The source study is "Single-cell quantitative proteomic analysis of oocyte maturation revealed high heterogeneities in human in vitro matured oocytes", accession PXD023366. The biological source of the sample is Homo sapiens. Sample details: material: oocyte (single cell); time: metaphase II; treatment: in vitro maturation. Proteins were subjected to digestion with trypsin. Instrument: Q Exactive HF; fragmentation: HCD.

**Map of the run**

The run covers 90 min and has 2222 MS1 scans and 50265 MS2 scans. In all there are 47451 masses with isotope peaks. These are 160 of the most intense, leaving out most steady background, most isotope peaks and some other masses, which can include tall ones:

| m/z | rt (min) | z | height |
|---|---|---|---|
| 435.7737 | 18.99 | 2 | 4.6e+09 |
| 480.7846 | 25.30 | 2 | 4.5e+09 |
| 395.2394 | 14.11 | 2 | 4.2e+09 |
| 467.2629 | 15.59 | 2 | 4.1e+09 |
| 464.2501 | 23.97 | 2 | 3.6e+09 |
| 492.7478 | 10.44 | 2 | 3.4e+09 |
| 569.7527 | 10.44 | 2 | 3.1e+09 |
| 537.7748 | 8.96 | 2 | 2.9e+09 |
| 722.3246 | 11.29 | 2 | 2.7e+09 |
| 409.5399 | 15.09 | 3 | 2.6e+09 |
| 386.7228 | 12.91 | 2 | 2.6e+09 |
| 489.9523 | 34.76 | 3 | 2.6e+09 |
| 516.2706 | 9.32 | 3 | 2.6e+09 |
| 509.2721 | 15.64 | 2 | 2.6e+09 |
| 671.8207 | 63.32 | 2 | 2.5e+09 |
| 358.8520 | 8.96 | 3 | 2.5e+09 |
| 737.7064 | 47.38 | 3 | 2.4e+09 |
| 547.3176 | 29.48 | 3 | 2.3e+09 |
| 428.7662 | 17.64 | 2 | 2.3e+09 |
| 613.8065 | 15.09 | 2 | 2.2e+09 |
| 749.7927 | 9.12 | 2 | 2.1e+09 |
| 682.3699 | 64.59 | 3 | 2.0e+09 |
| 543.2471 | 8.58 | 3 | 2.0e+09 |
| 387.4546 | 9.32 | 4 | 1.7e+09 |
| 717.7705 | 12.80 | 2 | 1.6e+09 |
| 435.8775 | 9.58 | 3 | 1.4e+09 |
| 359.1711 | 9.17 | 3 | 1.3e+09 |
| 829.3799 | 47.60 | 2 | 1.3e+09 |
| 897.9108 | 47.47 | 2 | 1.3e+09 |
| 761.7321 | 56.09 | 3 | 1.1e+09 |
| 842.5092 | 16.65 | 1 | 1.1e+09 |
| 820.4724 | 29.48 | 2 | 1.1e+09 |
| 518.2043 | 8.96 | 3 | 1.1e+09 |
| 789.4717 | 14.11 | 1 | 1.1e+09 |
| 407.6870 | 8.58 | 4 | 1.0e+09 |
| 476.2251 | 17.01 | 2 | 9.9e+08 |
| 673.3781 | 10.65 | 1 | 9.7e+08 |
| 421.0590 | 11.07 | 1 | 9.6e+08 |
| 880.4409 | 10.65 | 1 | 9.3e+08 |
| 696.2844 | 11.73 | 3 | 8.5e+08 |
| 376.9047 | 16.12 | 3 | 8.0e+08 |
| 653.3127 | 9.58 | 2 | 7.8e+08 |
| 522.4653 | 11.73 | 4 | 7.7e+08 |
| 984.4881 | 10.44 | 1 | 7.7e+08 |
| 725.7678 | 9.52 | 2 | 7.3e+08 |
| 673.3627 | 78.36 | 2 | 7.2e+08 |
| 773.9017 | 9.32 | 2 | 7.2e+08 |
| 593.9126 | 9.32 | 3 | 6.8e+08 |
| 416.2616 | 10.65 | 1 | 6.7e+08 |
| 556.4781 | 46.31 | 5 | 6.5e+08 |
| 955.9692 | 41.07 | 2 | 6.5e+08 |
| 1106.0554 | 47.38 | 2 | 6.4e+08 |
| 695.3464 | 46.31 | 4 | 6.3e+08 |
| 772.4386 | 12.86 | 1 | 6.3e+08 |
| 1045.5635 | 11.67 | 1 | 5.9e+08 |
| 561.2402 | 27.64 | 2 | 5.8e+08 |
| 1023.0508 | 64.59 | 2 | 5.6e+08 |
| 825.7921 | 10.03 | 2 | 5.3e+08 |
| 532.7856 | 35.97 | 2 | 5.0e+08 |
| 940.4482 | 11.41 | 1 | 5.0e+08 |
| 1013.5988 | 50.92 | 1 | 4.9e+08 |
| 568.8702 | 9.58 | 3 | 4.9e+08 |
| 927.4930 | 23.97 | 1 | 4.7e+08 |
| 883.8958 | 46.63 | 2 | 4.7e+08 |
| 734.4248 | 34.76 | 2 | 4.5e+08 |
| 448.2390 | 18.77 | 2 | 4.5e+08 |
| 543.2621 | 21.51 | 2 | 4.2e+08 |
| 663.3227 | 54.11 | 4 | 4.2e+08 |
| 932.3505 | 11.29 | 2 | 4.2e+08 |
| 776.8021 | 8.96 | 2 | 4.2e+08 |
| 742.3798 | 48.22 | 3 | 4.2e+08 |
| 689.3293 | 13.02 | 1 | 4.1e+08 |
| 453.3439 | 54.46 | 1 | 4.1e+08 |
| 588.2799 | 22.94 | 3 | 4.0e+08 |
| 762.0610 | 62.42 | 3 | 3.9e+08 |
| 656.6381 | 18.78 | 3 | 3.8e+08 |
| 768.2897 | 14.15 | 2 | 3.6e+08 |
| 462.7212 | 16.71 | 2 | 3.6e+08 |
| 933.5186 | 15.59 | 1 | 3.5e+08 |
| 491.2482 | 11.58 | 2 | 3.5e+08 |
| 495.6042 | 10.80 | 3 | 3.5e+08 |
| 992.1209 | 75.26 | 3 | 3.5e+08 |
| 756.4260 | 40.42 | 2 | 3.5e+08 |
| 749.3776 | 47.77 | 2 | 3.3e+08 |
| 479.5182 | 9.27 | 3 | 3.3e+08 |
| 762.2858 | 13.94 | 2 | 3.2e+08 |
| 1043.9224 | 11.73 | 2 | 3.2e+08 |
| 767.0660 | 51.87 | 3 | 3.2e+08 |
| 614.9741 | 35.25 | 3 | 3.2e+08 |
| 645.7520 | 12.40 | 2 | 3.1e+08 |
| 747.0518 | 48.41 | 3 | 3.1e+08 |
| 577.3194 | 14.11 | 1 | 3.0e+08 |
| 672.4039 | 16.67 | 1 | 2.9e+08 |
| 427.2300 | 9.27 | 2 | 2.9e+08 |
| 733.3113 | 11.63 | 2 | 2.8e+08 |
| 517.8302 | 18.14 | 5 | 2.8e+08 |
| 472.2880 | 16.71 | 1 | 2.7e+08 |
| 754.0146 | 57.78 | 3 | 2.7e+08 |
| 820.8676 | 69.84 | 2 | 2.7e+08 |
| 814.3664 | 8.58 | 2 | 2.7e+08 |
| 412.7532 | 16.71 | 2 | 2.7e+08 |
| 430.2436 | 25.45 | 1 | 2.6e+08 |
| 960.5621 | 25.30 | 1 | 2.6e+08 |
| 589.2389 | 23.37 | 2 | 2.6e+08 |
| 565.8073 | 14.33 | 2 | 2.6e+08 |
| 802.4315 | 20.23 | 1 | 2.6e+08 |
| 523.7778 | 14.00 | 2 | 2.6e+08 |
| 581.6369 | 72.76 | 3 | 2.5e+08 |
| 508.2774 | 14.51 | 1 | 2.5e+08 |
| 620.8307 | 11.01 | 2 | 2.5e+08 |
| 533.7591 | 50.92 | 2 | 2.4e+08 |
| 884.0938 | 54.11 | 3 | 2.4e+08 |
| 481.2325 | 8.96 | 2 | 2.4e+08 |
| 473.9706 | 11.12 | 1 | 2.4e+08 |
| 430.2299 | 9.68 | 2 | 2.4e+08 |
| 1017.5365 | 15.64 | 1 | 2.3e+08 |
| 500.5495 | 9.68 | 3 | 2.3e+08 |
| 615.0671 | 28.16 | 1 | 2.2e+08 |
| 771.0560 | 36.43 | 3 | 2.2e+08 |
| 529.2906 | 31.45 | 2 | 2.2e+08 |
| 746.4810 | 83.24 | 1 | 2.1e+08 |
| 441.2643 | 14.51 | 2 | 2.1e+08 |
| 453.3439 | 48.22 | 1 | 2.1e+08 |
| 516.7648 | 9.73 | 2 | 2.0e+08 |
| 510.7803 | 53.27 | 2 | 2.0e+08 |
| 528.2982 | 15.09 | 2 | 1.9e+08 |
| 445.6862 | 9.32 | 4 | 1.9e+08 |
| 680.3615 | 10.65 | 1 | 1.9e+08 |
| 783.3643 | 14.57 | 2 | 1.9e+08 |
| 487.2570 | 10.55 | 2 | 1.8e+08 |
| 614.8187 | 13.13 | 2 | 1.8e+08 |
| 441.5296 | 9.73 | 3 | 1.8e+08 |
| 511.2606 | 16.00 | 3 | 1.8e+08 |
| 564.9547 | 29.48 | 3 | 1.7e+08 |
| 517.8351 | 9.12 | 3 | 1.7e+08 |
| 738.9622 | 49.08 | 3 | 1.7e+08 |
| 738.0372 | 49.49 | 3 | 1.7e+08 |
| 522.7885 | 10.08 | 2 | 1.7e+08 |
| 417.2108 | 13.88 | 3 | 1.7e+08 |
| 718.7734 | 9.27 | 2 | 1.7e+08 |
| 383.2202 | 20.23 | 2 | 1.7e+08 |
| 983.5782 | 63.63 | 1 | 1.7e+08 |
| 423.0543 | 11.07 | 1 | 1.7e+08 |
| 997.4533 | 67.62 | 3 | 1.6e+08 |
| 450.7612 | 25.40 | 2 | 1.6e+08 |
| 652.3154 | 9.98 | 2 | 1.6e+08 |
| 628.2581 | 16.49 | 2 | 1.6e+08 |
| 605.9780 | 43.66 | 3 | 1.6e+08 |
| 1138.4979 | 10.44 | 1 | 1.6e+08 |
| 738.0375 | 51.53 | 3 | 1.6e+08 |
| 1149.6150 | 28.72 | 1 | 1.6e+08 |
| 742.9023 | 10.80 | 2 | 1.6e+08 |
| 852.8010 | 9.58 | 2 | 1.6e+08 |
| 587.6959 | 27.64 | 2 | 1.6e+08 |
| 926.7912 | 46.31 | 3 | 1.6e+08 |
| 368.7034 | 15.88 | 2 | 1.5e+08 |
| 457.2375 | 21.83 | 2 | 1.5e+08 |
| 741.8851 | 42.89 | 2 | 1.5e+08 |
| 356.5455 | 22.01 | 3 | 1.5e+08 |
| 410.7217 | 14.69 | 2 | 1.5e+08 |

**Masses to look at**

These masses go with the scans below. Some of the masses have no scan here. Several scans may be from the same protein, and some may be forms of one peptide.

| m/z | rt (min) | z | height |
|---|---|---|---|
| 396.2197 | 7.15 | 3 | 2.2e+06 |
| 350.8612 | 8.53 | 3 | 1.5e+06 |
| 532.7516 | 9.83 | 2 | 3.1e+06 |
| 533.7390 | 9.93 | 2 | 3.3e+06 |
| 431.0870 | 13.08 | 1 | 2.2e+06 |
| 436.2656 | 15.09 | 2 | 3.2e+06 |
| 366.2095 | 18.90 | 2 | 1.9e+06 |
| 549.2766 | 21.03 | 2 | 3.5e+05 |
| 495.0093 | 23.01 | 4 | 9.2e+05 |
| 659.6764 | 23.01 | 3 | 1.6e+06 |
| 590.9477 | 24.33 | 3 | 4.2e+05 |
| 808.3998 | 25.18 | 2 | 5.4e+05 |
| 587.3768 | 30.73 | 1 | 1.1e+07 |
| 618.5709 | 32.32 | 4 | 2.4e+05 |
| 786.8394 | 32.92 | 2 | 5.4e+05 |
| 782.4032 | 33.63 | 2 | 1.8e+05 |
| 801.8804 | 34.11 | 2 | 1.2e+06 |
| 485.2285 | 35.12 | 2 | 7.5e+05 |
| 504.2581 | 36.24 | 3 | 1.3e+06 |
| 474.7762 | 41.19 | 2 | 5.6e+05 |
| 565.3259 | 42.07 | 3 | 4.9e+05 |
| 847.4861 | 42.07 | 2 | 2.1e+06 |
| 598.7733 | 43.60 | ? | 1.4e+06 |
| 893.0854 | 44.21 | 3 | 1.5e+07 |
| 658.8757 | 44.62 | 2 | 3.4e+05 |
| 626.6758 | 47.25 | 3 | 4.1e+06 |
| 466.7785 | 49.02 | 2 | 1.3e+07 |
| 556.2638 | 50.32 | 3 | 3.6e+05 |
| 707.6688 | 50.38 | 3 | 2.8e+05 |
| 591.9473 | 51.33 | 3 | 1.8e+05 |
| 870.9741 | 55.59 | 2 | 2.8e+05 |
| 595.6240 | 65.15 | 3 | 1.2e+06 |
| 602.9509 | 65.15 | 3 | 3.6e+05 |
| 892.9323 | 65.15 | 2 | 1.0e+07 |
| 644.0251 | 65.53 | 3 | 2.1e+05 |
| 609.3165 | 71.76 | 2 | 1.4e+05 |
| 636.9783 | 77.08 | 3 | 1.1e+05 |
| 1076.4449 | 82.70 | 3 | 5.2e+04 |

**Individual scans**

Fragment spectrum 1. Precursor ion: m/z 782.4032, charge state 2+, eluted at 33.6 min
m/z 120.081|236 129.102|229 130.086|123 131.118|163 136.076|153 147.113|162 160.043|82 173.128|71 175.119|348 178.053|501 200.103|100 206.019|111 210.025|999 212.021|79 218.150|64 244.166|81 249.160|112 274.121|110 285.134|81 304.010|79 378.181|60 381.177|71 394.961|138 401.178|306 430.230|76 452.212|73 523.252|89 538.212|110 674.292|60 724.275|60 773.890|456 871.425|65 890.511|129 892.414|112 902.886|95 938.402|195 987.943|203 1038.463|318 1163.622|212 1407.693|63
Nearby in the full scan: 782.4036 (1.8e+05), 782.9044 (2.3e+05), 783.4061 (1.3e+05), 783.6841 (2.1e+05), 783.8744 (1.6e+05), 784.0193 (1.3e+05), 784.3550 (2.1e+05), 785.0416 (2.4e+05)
Marked peaks:
175.119,y1 +R
890.511,y8
1163.622,y10 +C[Carbamidomethyl]L
1407.693,y12 +ED
401.178,b3 +RED
674.292,b5 +C[Carbamidomethyl]L
773.890,prec-NH3++
136.076,imm Y
Rank 1: REDC[Carbamidomethyl]LPYAATVLR
Certainty: 90%

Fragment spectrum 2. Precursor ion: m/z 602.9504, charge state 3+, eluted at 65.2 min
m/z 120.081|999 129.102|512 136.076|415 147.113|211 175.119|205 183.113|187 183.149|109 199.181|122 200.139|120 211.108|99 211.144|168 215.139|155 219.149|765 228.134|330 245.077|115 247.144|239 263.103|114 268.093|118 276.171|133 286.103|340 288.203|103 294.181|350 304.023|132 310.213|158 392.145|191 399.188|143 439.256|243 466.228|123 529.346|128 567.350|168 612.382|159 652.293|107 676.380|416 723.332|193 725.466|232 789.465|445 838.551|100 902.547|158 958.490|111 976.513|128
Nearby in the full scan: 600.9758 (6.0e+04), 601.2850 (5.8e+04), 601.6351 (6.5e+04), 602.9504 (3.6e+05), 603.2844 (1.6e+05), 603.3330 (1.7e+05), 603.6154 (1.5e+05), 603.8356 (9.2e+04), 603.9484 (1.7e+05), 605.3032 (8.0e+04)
Marked peaks:
147.113,y1 +K
294.181,y2 +F
466.228,y4 +GD
652.293,y6 +AD
723.332,y7 +A
228.134,b2 +LN
129.102,y1-H2O
276.171,y2-H2O
211.108,b2-NH3
200.139,a2
120.081,imm F
136.076,imm Y
Rank 1: LNLEAINYMAADGDFK and a sodium ion in place of a proton (+21.982 Da), position not fixed by the fragments
Certainty: 40%
Other contenders: other 60%

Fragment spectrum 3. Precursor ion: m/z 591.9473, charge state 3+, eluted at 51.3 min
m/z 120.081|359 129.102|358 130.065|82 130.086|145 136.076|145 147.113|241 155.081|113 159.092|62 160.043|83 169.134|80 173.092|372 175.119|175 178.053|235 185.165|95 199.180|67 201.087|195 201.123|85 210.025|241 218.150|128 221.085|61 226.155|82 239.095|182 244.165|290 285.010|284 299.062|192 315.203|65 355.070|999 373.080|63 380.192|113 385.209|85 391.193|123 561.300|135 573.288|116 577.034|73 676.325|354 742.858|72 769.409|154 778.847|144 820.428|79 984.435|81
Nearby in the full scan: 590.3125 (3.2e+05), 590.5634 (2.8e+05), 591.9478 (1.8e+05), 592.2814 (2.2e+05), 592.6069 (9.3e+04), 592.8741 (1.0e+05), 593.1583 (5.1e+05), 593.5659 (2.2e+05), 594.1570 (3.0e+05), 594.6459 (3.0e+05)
Marked peaks:
147.113,y1 +K
244.165,y2 +P
315.203,y3 +A
573.288,y5 +EE
769.409,y7 +PV
385.209,y7++
201.087,b2 +AE
129.102,y1-H2O
130.086,y1-NH3
226.155,y2-H2O
173.092,a2
120.081,imm F
136.076,imm Y
Rank 1: AEEYEFLTPVEEAPK + a sodium ion in place of a proton (+21.982 Da) (site open)
Certainty: 40%
Other contenders: other 60%

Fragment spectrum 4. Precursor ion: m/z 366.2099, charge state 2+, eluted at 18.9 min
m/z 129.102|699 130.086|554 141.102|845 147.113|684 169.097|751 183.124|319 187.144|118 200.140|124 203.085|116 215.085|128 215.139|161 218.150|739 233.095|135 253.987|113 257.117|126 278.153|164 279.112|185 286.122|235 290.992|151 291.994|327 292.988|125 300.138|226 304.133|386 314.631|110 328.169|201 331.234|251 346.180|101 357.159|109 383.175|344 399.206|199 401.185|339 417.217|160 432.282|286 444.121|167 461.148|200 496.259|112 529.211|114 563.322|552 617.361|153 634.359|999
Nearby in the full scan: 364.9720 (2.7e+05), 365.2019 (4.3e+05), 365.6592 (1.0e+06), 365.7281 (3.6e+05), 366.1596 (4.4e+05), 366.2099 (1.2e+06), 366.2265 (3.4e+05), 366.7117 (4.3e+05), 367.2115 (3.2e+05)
Marked peaks:
147.113,y1 +K
218.150,y2 +A
331.234,y3 +I
432.282,y4 +T
563.322,y5 +M
634.359,y6 +A
169.097,b2 +PA
300.138,b3 +M
401.185,b4 +T
129.102,y1-H2O
130.086,y1-NH3
200.140,y2-H2O
383.175,b4-H2O
496.259,b5-H2O
141.102,a2
187.144,internal TI-CO
203.085,internal AM
215.085,internal MT-H2O
215.139,internal TI
233.095,internal MT
286.122,internal AMT-H2O
304.133,internal AMT
328.169,internal MTI-H2O
346.180,internal MTI
417.217,internal AMTI
Rank 1: PAMTIAK
Certainty: 99%

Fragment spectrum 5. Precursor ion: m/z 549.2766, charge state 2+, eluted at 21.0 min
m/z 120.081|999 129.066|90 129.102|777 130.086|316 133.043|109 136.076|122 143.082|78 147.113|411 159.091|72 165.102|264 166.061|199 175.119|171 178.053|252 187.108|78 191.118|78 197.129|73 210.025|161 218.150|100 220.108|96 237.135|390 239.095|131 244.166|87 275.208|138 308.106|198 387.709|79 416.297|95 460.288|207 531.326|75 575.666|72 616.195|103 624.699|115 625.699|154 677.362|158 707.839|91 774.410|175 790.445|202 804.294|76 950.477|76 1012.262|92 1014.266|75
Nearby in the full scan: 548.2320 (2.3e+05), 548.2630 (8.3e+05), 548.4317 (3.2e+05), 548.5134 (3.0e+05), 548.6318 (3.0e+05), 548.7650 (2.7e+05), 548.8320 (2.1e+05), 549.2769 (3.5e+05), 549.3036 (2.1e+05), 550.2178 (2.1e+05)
Marked peaks:
147.113,y1 +K
275.208,y2 +K
677.362,y5 +TWD
790.445,y6 +I
950.477,y7 +C[Carbamidomethyl]
308.106,b2 +FC[Carbamidomethyl]
129.102,y1-H2O
130.086,y1-NH3
120.081,imm F
133.043,imm C(cam)
159.091,imm W
Rank 1: FC[Carbamidomethyl]ITWDKK
Certainty: 99%

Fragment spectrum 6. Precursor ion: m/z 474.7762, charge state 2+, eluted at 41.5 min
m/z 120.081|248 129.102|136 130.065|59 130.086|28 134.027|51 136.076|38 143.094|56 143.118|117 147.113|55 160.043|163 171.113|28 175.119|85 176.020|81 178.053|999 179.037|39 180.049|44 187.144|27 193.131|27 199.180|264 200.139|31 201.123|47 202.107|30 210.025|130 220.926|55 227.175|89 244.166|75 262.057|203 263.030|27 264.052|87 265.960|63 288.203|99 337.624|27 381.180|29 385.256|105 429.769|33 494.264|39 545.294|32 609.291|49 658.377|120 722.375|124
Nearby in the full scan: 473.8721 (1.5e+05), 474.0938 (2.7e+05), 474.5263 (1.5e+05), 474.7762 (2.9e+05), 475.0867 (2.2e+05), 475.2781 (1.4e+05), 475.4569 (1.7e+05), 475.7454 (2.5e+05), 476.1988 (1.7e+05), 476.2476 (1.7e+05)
Marked peaks:
147.113,y1 +K
381.180,y3 +SM[Oxidation]
494.264,y4 +L
609.291,y5 +D
722.375,y6 +L
227.175,b2 +LI
129.102,y1-H2O
130.086,y1-NH3
545.294,y5-CH4SO
658.377,y6-CH4SO
199.180,a2
Rank 1: LILDLSM[Oxidation]K
Certainty: 99%

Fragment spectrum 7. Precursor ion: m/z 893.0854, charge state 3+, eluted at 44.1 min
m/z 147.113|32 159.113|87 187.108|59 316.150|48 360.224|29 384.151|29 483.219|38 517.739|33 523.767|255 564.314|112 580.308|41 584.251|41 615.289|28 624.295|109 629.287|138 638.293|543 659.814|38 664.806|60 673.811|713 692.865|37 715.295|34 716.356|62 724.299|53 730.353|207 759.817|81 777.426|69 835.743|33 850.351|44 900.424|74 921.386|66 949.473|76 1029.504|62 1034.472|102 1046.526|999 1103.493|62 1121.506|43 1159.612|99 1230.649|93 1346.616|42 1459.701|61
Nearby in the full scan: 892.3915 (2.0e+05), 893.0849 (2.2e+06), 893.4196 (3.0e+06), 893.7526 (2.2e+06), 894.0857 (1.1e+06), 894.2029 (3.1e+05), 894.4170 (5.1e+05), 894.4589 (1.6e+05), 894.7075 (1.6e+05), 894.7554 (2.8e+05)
Marked peaks: none
Rank 1: no confident match

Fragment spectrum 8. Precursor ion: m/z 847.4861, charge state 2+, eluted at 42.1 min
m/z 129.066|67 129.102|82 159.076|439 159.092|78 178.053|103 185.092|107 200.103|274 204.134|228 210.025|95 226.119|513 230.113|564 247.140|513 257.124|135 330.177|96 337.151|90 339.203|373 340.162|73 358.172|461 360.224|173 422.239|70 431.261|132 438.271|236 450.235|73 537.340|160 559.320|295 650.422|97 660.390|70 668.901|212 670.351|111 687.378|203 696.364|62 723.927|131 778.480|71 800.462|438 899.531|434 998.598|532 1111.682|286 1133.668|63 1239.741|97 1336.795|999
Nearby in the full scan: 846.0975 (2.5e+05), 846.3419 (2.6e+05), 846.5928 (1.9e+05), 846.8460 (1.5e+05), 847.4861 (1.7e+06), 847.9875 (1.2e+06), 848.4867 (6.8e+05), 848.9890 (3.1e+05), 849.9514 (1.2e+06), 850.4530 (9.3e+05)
Marked peaks:
204.134,y2 +GK
360.224,y4 +GV
431.261,y5 +A
559.320,y7 +GA
687.378,y8 +Q
800.462,y9 +L
899.531,y10 +V
998.598,y11 +V
1111.682,y12 +I
1239.741,y13 +Q
1336.795,y14 +P
668.901,y14++
159.076,b2 +TG
230.113,b3 +A
358.172,b4 +Q
696.364,b7 +PQI
129.102,y1-H2O
670.351,y8-NH3
660.390,y14-NH3++
340.162,b4-H2O
330.177,a4
129.066,internal GA
200.103,internal AQ
226.119,internal QP
257.124,internal GAQ
339.203,internal PQI
438.271,internal PQIV
537.340,internal PQIVV
650.422,internal PQIVVL
Rank 1: TGAQPQIVVLQGAAGVGK
Certainty: 99%

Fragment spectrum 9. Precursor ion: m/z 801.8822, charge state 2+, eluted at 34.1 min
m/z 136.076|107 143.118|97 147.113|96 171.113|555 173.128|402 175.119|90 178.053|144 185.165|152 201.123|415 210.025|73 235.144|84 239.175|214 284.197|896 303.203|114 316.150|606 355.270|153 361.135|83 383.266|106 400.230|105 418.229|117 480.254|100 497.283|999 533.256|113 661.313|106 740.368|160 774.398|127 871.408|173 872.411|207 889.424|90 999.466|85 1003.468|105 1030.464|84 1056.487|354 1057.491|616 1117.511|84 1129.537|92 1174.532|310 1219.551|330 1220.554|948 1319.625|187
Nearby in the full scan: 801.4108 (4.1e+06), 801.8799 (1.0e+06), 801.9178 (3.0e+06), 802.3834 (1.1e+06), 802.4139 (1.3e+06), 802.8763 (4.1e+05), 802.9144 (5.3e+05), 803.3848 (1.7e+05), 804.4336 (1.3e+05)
Marked peaks:
147.113,y1 +K
303.203,y3 +GV
418.229,y4 +D
533.256,y5 +D
661.313,y6 +Q
774.398,y7 +L
889.424,y8 +D
1003.468,y9 +N
1117.511,y10 +N
1174.532,y11 +G
201.123,b2 +SL
316.150,b3 +D
871.408,y8-H2O
173.128,a2
Rank 1: SLDLGNNDLQDDGVK
Certainty: 99%
Probable second peptide in the scan: VALVYGQMNEPPGAR, 2+, precursor 801.41. Ions: b2 171.113, y1 175.119, b3 284.197, b4 383.266, y4 400.230, y5 497.283, y7 740.368, y9 999.466, y10 1056.487, y11 1219.551

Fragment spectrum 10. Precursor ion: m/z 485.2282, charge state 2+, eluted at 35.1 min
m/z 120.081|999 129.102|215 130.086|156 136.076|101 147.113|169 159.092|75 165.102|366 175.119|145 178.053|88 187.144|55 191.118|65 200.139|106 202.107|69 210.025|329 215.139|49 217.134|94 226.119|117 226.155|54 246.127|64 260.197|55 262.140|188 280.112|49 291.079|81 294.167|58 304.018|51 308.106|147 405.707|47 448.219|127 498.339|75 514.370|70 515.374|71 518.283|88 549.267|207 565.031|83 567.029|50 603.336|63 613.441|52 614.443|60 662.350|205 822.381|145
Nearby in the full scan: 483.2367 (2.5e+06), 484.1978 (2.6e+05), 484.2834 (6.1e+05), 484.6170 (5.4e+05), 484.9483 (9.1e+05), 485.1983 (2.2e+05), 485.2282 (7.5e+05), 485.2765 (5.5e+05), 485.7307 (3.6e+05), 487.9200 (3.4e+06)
Compared with scan 5, this peptide measures about 128.10 Da lighter. Recurring here: that scan's b2 and y1. Moved by the same mass: scan 5's y5 to 549.267 (y4 here), y6 to 662.350 (y5 here), y7 to 822.381 (y6 here).
Marked peaks:
147.113,y1 +K
262.140,y2 +D
448.219,y3 +W
549.267,y4 +T
662.350,y5 +I
822.381,y6 +C[Carbamidomethyl]
308.106,b2 +FC[Carbamidomethyl]
129.102,y1-H2O
130.086,y1-NH3
280.112,a2
187.144,internal IT-CO
215.139,internal IT
120.081,imm F
159.092,imm W
Rank 1: FC[Carbamidomethyl]ITWDK
Certainty: 99%

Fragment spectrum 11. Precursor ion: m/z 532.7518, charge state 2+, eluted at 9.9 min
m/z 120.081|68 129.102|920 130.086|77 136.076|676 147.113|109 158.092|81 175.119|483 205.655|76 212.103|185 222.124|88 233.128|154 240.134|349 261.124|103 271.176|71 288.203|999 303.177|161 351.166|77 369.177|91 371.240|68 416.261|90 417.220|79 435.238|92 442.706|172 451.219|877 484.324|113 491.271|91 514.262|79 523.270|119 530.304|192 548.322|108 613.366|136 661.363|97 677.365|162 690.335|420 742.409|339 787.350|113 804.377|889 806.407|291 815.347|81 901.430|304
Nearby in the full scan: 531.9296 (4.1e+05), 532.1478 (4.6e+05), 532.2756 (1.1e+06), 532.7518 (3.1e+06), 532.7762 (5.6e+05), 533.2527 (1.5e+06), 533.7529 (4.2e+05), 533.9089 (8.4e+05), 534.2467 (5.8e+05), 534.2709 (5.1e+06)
Marked peaks:
175.119,y1 +R
303.177,y2 +Q
416.261,y3 +I
530.304,y4 +N
690.335,y5 +C[Carbamidomethyl]
804.377,y6 +N
901.430,y7 +P
451.219,y7++
261.124,b2 +YP
158.092,y1-NH3
787.350,y6-NH3
442.706,y7-NH3++
233.128,a2
212.103,internal PN
136.076,imm Y
Rank 1: YPNC[Carbamidomethyl]NIQR
Certainty: 99%

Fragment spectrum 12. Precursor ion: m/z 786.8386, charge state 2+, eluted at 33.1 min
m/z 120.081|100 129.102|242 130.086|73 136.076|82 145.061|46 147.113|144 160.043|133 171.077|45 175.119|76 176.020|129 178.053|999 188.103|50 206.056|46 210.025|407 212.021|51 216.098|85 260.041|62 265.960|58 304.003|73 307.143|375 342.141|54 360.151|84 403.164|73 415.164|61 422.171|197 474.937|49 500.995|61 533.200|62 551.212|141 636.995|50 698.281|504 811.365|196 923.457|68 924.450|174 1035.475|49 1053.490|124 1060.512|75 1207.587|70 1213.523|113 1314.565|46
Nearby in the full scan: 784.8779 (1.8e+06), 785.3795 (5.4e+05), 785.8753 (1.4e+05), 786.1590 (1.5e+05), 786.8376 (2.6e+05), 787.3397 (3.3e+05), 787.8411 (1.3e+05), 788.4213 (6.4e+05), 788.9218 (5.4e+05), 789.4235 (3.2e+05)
Marked peaks:
147.113,y1 +K
307.143,y2 +C[Carbamidomethyl]
422.171,y3 +D
551.212,y4 +E
698.281,y5 +F
811.365,y6 +I
924.450,y7 +L
1053.490,y8 +E
1213.523,y9 +C[Carbamidomethyl]
1314.565,y10 +T
145.061,b2 +GS
360.151,b4 +NT
129.102,y1-H2O
130.086,y1-NH3
533.200,y4-H2O
1035.475,y8-H2O
342.141,b4-H2O
188.103,internal NT-CO
216.098,internal NT
403.164,internal C[Carbamidomethyl]EL
120.081,imm F
Rank 1: GSNTC[Carbamidomethyl]ELIFEDC[Carbamidomethyl]K
Certainty: 99%

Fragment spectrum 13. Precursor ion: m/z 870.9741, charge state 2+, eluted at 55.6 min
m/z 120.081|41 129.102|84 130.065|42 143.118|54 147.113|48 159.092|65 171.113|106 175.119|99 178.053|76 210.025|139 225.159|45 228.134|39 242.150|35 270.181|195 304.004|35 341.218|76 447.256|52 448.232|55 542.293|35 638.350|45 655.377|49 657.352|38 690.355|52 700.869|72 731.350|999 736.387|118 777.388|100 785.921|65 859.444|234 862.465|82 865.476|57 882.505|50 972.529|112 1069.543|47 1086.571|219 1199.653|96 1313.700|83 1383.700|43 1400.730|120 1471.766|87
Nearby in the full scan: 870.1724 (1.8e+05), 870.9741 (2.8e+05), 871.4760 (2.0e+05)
Marked peaks:
175.119,y1 +R
448.232,y3 +C[Carbamidomethyl]L
731.350,y6 +PGE
859.444,y7 +K
972.529,y8 +L
1086.571,y9 +N
1199.653,y10 +L
1313.700,y11 +N
657.352,y11++
1400.730,y12 +S
700.869,y12++
1471.766,y13 +A
736.387,y13++
785.921,y14++ +V
171.113,b2 +GL
270.181,b3 +V
341.218,b4 +A
542.293,b6 +SN
655.377,b7 +L
882.505,b9 +NL
1069.543,y9-NH3
1383.700,y12-NH3
638.350,b7-NH3
865.476,b9-NH3
143.118,a2
862.465,prec-NH3++
228.134,internal NL
Rank 1: GLVASNLNLKPGEC[Carbamidomethyl]LR
Certainty: 99%

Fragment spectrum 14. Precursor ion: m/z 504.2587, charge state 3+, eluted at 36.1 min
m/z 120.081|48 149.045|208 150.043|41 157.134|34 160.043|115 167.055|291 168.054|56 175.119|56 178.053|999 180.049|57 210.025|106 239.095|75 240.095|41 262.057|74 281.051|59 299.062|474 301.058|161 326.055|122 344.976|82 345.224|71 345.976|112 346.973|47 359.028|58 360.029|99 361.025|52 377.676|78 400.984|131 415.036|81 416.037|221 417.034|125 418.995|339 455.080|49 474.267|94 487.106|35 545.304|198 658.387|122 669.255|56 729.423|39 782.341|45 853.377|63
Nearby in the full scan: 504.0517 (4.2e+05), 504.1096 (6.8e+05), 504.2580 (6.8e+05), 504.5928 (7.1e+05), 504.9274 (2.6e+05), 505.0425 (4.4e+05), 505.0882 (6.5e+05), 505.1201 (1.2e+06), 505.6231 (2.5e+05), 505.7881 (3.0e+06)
Marked peaks:
175.119,y1 +R
345.224,y3 +LG
474.267,y4 +E
545.304,y5 +A
658.387,y6 +L
729.423,y7 +A
669.255,b6
782.341,b7 +L
853.377,b8 +A
Rank 1: AWHGGC[Carbamidomethyl]LALAELGR
Certainty: 90%

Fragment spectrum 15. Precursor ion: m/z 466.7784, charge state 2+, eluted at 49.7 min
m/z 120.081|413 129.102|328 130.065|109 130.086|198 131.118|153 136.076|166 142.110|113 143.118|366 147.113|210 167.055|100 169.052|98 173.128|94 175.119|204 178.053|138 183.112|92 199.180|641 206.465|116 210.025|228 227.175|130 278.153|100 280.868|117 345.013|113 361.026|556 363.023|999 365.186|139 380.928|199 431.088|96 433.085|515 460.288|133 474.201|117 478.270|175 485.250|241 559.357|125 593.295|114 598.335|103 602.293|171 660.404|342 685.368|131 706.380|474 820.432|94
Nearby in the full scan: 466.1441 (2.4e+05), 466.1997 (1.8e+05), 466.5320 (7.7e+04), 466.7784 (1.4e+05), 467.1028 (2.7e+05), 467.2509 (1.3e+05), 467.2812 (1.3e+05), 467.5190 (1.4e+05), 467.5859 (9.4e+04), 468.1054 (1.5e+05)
Compared with scan 6, the neutral mass is about 16.00 Da lighter. Recurring here: that scan's b2 and y1. Shifted by that mass: scan 6's y3 to 365.186, y4 to 478.270, y5 to 593.295, y6 to 706.380.
Marked peaks:
147.113,y1 +K
278.153,y2 +M
365.186,y3 +S
478.270,y4 +L
593.295,y5 +D
706.380,y6 +L
227.175,b2 +LI
129.102,y1-H2O
130.086,y1-NH3
199.180,a2
Rank 1: LILDLSMK
Certainty: 99%

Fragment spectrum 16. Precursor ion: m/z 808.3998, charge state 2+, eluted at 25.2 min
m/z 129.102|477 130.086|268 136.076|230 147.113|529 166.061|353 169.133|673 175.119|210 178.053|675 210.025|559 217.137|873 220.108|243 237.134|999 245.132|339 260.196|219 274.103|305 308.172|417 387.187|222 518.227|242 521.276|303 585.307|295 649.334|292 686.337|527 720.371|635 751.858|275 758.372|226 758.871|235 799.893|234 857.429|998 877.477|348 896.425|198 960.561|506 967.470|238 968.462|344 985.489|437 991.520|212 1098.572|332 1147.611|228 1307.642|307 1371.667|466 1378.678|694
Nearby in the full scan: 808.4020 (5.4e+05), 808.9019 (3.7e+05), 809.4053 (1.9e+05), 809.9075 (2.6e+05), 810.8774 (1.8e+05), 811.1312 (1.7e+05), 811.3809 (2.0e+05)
Marked peaks:
147.113,y1 +K
260.196,y2 +L
521.276,y4 +C[Carbamidomethyl]T
649.334,y5 +Q
720.371,y6 +A
857.429,y7 +H
985.489,y8 +Q
1098.572,y9 +L
585.307,y10++ +A
1371.667,y12 +SD
686.337,y12++
751.858,y13++ +M
245.132,b2 +LM
518.227,b5 +SDA
896.425,b8 +LQH
967.470,b9 +A
129.102,y1-H2O
130.086,y1-NH3
968.462,y8-NH3
217.137,a2
799.893,prec-NH3++
274.103,internal SDA
387.187,internal SDAL
Rank 1: LMSDALQHAQC[Carbamidomethyl]TLK
Certainty: 99%

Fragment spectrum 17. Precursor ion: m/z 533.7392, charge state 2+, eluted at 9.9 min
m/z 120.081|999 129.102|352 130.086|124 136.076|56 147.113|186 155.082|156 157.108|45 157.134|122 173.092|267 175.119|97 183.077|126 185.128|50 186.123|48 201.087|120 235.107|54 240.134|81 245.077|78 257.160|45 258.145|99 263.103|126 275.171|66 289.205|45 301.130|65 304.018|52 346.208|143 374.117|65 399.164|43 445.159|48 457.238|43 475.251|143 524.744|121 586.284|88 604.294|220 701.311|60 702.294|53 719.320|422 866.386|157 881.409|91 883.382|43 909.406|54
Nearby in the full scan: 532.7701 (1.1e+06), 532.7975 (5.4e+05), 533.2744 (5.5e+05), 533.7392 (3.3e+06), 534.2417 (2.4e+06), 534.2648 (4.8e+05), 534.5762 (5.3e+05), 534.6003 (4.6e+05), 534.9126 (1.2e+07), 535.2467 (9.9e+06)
Marked peaks:
147.113,y1 +K
275.171,y2 +Q
346.208,y3 +A
475.251,y4 +E
604.294,y5 +E
719.320,y6 +D
866.386,y7 +F
201.087,b2 +EA
129.102,y1-H2O
130.086,y1-NH3
257.160,y2-H2O
258.145,y2-NH3
457.238,y4-H2O
586.284,y5-H2O
701.311,y6-H2O
702.294,y6-NH3
183.077,b2-H2O
173.092,a2
235.107,internal FD-CO
245.077,internal DE
263.103,internal FD
374.117,internal DEE
445.159,internal DEEA
120.081,imm F
Rank 1: EAFDEEAQK
Certainty: 99%

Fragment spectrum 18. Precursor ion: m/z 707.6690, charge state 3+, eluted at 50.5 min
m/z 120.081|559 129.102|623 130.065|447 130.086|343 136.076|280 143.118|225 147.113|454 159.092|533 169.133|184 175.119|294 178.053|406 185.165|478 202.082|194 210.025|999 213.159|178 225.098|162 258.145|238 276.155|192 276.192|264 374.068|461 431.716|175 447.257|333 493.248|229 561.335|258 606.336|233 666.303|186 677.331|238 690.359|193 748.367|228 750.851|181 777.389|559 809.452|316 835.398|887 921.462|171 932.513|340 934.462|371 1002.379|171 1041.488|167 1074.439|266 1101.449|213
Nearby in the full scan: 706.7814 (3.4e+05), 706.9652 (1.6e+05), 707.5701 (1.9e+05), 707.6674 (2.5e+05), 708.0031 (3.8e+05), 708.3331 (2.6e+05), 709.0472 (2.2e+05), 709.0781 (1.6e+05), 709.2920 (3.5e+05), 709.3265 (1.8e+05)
Marked peaks:
147.113,y1 +K
276.155,y2 +E
677.331,y5 +C[Carbamidomethyl]QL
748.367,y6 +A
835.398,y7 +S
934.462,y8 +V
1074.439,b10
129.102,y1-H2O
130.086,y1-NH3
258.145,y2-H2O
Rank 1: TC[Carbamidomethyl]GPLASEEELVSAC[Carbamidomethyl]QLEK
Certainty: 90%

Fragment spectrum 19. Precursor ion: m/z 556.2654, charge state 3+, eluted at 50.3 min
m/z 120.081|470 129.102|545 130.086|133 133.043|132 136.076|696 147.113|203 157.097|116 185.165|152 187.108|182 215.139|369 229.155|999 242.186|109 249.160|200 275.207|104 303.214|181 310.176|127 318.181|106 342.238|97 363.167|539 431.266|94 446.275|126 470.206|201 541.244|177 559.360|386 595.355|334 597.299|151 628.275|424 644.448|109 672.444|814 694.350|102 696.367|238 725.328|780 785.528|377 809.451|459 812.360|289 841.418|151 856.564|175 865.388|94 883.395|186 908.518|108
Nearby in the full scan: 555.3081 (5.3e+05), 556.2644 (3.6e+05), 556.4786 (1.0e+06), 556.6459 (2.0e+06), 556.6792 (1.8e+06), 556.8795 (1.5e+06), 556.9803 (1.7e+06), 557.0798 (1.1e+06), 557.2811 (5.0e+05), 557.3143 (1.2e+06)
Marked peaks:
303.214,y2 +KR
694.350,y5 +FED
841.418,y6 +F
120.081,imm F
136.076,imm Y
Rank 1: EEYIYQFFEDKR
Certainty: 90%

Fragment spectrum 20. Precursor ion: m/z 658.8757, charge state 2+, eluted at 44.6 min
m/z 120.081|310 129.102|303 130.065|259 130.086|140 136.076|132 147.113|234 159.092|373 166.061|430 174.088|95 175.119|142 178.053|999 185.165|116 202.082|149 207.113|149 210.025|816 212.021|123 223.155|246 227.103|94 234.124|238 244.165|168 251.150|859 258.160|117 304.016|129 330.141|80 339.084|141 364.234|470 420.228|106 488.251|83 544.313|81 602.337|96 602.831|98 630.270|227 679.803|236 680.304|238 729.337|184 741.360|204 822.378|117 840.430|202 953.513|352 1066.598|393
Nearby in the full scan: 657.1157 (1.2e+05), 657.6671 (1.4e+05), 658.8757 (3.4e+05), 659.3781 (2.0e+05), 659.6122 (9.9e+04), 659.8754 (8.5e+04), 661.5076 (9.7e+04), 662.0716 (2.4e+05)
Marked peaks:
147.113,y1 +K
420.228,y3 +C[Carbamidomethyl]L
741.360,y6 +SSF
840.430,y7 +V
953.513,y8 +L
1066.598,y9 +L
602.337,y10++ +H
251.150,b2 +IH
364.234,b3 +L
129.102,y1-H2O
130.086,y1-NH3
223.155,a2
120.081,imm F
Rank 1: IHLLVSSFC[Carbamidomethyl]LK
Certainty: 99%

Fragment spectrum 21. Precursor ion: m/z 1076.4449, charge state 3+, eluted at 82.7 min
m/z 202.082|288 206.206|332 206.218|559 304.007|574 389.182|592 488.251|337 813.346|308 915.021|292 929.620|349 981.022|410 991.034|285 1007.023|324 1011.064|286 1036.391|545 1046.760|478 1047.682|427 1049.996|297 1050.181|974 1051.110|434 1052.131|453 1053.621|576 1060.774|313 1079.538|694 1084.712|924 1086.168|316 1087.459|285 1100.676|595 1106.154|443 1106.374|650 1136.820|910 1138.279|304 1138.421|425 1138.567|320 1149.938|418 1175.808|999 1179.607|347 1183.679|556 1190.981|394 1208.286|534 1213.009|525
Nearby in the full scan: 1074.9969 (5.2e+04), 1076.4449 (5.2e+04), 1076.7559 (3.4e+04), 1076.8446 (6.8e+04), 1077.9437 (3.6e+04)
Marked peaks: none
Rank 1: unknown

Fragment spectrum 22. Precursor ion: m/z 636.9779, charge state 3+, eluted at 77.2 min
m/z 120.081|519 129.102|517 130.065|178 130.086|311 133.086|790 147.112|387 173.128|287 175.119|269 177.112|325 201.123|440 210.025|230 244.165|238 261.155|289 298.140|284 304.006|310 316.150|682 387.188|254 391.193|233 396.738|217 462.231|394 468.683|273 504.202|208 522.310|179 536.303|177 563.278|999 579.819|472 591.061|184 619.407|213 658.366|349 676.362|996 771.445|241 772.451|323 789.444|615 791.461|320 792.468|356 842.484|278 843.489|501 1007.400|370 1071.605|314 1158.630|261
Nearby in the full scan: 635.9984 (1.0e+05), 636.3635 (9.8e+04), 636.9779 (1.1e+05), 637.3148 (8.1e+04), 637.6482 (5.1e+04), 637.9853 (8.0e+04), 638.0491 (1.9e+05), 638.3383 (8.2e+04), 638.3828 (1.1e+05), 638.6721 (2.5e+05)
Marked peaks:
175.119,y1 +R
391.193,y3 +SE
462.231,y4 +A
563.278,y5 +T
676.362,y6 +L
789.444,y7 +L
1007.400,b9
Rank 1: TC[Carbamidomethyl]ESDTLEALLLTASER
Certainty: 90%

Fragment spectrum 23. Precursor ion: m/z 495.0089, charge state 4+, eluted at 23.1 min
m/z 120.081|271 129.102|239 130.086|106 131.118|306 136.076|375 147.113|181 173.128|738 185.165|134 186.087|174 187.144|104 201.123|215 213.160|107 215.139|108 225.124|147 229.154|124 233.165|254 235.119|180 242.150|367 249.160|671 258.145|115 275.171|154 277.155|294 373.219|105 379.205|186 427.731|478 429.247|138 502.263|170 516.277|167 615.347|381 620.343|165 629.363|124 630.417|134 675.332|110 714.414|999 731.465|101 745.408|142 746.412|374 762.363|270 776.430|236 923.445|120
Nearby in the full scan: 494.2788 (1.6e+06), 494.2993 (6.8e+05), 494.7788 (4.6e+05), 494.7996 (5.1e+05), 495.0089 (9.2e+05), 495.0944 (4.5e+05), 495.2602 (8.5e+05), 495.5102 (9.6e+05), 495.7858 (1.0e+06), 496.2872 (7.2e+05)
Marked peaks:
147.113,y1 +K
620.343,y5
379.205,y6++ +H
427.731,y7++ +P
201.123,b2 +SL
129.102,y1-H2O
130.086,y1-NH3
173.128,a2
136.076,imm Y
Rank 1: SLLQSTSYKDPHLTQMK
Certainty: 85%
Other contenders: other 15%
Probable second peptide in the scan: YIVIEPTR, 2+, precursor 495.79. Ions: b2 277.155, y3 373.219, y4 502.263, y5 615.347, y6 714.414

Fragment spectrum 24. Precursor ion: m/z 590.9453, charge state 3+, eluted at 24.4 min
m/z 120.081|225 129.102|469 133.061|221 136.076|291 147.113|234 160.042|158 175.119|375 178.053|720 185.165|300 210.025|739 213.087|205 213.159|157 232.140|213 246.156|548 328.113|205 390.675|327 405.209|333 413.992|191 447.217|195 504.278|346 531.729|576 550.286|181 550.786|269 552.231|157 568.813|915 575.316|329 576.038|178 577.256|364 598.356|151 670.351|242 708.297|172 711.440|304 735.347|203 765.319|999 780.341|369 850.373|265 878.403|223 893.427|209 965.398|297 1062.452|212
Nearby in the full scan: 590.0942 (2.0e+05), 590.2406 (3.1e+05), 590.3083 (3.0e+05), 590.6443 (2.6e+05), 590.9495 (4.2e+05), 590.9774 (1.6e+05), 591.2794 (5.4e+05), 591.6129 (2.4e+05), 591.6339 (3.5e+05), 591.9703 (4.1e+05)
Marked peaks:
175.119,y1 +R
246.156,y2 +A
577.256,y5 +SED
708.297,y6 +M
765.319,y7 +G
878.403,y8 +L
552.231,b4
780.341,b6 +VE
390.675,b6++
893.427,b7 +L
447.217,b7++
136.076,imm Y
Rank 1: NHHYVELLGMSEDAR
Certainty: 99%

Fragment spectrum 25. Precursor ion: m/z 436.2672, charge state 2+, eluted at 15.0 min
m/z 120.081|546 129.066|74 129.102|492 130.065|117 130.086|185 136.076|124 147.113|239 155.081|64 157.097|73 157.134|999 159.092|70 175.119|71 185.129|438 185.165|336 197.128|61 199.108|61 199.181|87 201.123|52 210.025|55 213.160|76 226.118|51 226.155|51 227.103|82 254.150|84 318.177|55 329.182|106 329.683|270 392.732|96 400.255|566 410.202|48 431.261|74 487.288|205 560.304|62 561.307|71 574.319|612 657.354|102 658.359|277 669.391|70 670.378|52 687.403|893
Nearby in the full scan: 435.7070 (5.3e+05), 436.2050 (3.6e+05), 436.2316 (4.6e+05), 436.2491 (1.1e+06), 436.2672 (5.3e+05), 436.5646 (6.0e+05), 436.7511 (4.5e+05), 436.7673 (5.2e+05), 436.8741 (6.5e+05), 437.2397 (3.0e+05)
Marked peaks:
147.113,y1 +K
400.255,y4 +PGV
487.288,y5 +S
574.319,y6 +S
687.403,y7 +L
185.129,b2 +AL
129.102,y1-H2O
130.086,y1-NH3
669.391,y7-H2O
670.378,y7-NH3
157.134,a2
155.081,internal PG
157.097,internal GV
201.123,internal LS
254.150,internal PGV
Rank 1: ALLSSPGVK
Certainty: 99%

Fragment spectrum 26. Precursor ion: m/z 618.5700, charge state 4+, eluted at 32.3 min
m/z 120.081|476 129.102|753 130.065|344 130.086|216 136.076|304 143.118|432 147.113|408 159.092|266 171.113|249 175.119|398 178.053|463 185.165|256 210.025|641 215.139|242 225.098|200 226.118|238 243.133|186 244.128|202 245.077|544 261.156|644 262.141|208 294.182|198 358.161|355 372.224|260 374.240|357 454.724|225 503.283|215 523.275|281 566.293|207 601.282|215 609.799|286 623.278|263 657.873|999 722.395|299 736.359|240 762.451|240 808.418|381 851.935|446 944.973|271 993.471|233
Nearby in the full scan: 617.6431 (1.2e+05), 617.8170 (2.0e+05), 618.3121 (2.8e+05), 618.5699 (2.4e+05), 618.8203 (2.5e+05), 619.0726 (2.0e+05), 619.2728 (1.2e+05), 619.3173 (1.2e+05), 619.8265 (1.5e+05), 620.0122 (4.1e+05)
Marked peaks:
175.119,y1 +R
523.275,y5
262.141,y5++
657.873,y12++
722.395,y13++ +E
808.418,y15++ +GD
851.935,y16++ +S
944.973,y17++ +W
171.113,b2 +GL
566.293,b6-NH3
143.118,a2
159.092,imm W
Rank 1: GLANVQWSGDEPLQRPVTPGGHR
Certainty: 90%

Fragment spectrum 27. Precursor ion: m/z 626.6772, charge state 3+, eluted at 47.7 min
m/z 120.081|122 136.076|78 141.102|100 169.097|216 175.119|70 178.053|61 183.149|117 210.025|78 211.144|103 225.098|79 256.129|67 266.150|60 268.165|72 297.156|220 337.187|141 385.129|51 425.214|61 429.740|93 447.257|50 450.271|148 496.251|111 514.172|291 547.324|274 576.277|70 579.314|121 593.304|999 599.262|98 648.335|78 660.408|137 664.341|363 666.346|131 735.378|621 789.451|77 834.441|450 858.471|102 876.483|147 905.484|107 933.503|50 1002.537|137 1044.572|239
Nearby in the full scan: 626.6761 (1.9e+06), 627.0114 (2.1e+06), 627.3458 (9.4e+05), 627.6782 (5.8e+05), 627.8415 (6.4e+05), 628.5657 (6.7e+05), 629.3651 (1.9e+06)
Marked peaks: none
Rank 1: unidentified

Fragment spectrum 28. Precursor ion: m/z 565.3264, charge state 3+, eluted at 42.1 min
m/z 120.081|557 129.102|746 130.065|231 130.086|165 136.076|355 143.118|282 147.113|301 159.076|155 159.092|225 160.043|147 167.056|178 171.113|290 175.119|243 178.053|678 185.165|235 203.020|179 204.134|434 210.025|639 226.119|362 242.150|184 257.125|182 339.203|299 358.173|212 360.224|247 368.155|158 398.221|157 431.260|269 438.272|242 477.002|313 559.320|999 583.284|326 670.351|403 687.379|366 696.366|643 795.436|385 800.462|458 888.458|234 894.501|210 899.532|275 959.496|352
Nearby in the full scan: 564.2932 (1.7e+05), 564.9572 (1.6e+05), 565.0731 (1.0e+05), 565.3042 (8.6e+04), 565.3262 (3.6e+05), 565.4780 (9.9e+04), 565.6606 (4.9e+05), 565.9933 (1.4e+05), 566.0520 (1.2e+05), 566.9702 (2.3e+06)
The same neutral mass as scan 8, at another charge and at about the same time. The peaks in common include scan 8's b7, y2, y4, y5, y7, y8, y9 and y10.
Marked peaks:
147.113,y1 +K
204.134,y2 +G
360.224,y4 +GV
431.260,y5 +A
559.320,y7 +GA
687.379,y8 +Q
800.462,y9 +L
899.532,y10 +V
159.076,b2 +TG
358.173,b4 +AQ
583.284,b6 +PQ
696.366,b7 +I
795.436,b8 +V
894.501,b9 +V
129.102,y1-H2O
130.086,y1-NH3
670.351,y8-NH3
226.119,internal QP
242.150,internal QI
257.125,internal GAQ
339.203,internal PQI
438.272,internal PQIV
Rank 1: TGAQPQIVVLQGAAGVGK
Certainty: 99%

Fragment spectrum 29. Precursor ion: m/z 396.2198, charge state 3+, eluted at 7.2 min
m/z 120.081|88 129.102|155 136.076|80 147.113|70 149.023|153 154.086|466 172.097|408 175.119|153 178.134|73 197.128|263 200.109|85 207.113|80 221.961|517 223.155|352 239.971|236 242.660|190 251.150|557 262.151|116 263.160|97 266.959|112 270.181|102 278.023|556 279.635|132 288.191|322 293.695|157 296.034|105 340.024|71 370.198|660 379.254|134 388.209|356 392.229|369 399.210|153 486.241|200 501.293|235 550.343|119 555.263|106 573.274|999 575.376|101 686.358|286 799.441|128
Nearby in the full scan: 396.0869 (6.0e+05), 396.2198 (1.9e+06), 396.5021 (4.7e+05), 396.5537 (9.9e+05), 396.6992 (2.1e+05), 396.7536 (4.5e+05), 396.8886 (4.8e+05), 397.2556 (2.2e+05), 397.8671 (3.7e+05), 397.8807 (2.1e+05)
Marked peaks:
175.119,y1 +R
262.151,y2 +S
399.210,y3 +H
200.109,y3++
486.241,y4 +S
573.274,y5 +S
686.358,y6 +I
799.441,y7 +L
251.150,b2 +HL
388.209,b3 +H
501.293,b4 +L
555.263,y5-H2O
370.198,b3-H2O
223.155,a2
Rank 1: HLHLISSHSR
Certainty: 99%

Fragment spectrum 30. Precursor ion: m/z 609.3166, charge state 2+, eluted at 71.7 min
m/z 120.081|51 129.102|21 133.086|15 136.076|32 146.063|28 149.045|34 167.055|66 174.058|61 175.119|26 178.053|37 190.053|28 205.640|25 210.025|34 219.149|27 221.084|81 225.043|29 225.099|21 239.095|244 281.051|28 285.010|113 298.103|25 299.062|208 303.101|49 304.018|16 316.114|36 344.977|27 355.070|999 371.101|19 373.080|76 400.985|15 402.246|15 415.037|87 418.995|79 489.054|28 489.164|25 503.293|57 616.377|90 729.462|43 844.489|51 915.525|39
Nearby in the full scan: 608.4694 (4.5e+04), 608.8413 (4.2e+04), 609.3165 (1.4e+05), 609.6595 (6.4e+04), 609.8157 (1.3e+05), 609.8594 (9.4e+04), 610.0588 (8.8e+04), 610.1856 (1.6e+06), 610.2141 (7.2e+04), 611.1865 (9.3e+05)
Marked peaks:
175.119,y1 +R
402.246,y3 +NL
503.293,y4 +T
616.377,y5 +I
729.462,y6 +I
844.489,y7 +D
915.525,y8 +A
174.058,b1 +[Acetyl]-M
303.101,b2 +E
489.164,b4 +AD
146.063,a1
Rank 1: [Acetyl]-MEADIITNLR
Certainty: 99%

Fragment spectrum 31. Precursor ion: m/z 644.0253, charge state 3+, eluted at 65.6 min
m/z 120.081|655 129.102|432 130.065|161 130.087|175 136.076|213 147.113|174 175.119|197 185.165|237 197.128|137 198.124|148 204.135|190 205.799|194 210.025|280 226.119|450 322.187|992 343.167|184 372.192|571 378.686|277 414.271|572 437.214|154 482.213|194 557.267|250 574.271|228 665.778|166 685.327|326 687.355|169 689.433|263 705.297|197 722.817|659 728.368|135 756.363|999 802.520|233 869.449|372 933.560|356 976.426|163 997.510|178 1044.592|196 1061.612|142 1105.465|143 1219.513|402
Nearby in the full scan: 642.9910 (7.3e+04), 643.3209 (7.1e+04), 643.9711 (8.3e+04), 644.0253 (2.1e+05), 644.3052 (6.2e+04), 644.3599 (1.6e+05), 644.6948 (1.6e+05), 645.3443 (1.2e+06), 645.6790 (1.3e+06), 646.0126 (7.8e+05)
Marked peaks:
147.113,y1 +K
204.135,y2 +G
414.271,y4 +PL
689.433,y6 +FK
802.520,y7 +L
933.560,y8 +M
1061.612,y9 +Q
557.267,b5
685.327,b6 +Q
343.167,b6++
756.363,b7 +A
378.686,b7++
869.449,b8 +L
997.510,b9 +Q
129.102,y1-H2O
130.087,y1-NH3
1044.592,y9-NH3
728.368,a7
120.081,imm F
Rank 1: RDVADQALQMLFKPLGK
Certainty: 99%

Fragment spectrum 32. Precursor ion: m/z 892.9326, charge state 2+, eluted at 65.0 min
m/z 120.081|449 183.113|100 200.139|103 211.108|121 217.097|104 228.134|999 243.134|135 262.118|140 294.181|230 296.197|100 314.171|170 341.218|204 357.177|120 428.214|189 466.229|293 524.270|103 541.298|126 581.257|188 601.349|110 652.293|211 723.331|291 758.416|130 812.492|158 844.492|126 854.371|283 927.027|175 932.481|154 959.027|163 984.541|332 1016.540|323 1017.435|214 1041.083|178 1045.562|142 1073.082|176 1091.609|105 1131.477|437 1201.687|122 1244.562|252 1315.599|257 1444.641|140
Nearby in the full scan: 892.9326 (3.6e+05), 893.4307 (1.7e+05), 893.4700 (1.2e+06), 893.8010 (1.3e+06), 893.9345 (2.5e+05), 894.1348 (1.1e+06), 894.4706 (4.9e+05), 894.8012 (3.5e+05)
Marked peaks:
294.181,y2 +FK
466.229,y4 +GD
581.257,y5 +D
652.293,y6 +A
723.331,y7 +A
854.371,y8 +M
1017.435,y9 +Y
1131.477,y10 +N
1244.562,y11 +I
1315.599,y12 +A
1444.641,y13 +E
228.134,b2 +LN
341.218,b3 +L
541.298,b5 +EA
211.108,b2-NH3
524.270,b5-NH3
200.139,a2
243.134,internal LE
314.171,internal LEA
357.177,internal NLE
428.214,internal NLEA
120.081,imm F
Rank 1: LNLEAINYMAADGDFK
Certainty: 99%

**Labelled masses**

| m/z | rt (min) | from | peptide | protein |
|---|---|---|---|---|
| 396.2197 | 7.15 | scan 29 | HLHLISSHSR | TBCD |
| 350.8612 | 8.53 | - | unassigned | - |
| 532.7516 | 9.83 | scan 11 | YPNC[Carbamidomethyl]NIQR | NLRP14 |
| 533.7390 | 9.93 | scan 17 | EAFDEEAQK | NLRP14 |
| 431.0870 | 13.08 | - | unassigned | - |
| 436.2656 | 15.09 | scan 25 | ALLSSPGVK | PATL2 |
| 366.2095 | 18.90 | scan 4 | PAMTIAK | HSPD1 |
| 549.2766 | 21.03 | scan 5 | FC[Carbamidomethyl]ITWDKK | NLRP14 |
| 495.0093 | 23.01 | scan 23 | SLLQSTSYKDPHLTQMK | NLRP14 |
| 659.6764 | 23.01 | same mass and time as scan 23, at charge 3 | SLLQSTSYKDPHLTQMK | NLRP14 |
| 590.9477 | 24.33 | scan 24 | NHHYVELLGMSEDAR | NLRP14 |
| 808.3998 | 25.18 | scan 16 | LMSDALQHAQC[Carbamidomethyl]TLK | NLRP14 |
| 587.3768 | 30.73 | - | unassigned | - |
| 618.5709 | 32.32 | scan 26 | GLANVQWSGDEPLQRPVTPGGHR | ARMC9 |
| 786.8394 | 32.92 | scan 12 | GSNTC[Carbamidomethyl]ELIFEDC[Carbamidomethyl]K | IVD |
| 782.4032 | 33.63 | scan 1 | REDC[Carbamidomethyl]LPYAATVLR | TBCD |
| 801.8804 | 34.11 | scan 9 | SLDLGNNDLQDDGVK | NLRP14 |
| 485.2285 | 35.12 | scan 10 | FC[Carbamidomethyl]ITWDK | NLRP14 |
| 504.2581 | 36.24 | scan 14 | AWHGGC[Carbamidomethyl]LALAELGR | TBCD |
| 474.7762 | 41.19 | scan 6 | LILDLSM[Oxidation]K | SMS |
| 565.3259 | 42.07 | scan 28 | TGAQPQIVVLQGAAGVGK | NLRP14 |
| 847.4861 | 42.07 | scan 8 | TGAQPQIVVLQGAAGVGK | NLRP14 |
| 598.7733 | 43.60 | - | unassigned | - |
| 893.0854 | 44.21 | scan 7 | unassigned | - |
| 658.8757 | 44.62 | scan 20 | IHLLVSSFC[Carbamidomethyl]LK | NLRP14 |
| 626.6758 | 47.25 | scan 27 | unassigned | - |
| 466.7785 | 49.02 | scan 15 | LILDLSMK | SMS |
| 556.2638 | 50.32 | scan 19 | EEYIYQFFEDKR | NLRP14 |
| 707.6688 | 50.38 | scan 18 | TC[Carbamidomethyl]GPLASEEELVSAC[Carbamidomethyl]QLEK | PATL2 |
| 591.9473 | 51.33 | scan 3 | AEEYEFLTPVEEAPK with a sodium ion in place of a proton (+21.982 Da) (unlocalised) (only a guess) | ARHGDIA, if the peptide is right |
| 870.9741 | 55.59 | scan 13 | GLVASNLNLKPGEC[Carbamidomethyl]LR | LGALS1 |
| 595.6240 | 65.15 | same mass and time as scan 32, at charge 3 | LNLEAINYMAADGDFK | LGALS1 |
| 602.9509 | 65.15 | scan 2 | LNLEAINYMAADGDFK with a sodium ion in place of a proton (+21.982 Da); the site is not settled (only a guess) | LGALS1, if the peptide is right |
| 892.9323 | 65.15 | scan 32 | LNLEAINYMAADGDFK | LGALS1 |
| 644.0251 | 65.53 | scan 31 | RDVADQALQMLFKPLGK | PATL2 |
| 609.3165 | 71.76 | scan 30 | [Acetyl]-MEADIITNLR | SPDL1 |
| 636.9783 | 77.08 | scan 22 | TC[Carbamidomethyl]ESDTLEALLLTASER | UGGT1 |
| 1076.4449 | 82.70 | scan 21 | unassigned | - |

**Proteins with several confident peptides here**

- Scans 1, 14 and 29: 3 peptides of Tubulin-specific chaperone D (TBCD, Q9BTW9). These scans cover residues 266-278, 415-428 and 713-722 of its 1192 residues.
- Scans 5, 8, 9, 10, 11, 16, 17, 19, 20, 23, 24 and 28: 11 peptides of NACHT, LRR and PYD domains-containing protein 14 (NLRP14, Q86W24). These scans cover residues 134-141, 172-189, 321-347, 513-529, 613-623, 862-875, 961-975, 983-990 and 1053-1061 of its 1093 residues.
- Scans 13 and 32: 2 peptides of Galectin-1 (LGALS1, P09382). These scans cover residues 4-19 and 113-128 of its 135 residues. Scan 2 may belong here too.
- Scans 18, 25 and 31: 3 peptides of Protein PAT1 homolog 2 (PATL2, C9JE40). These scans cover residues 10-28, 76-84 and 403-419 of its 543 residues.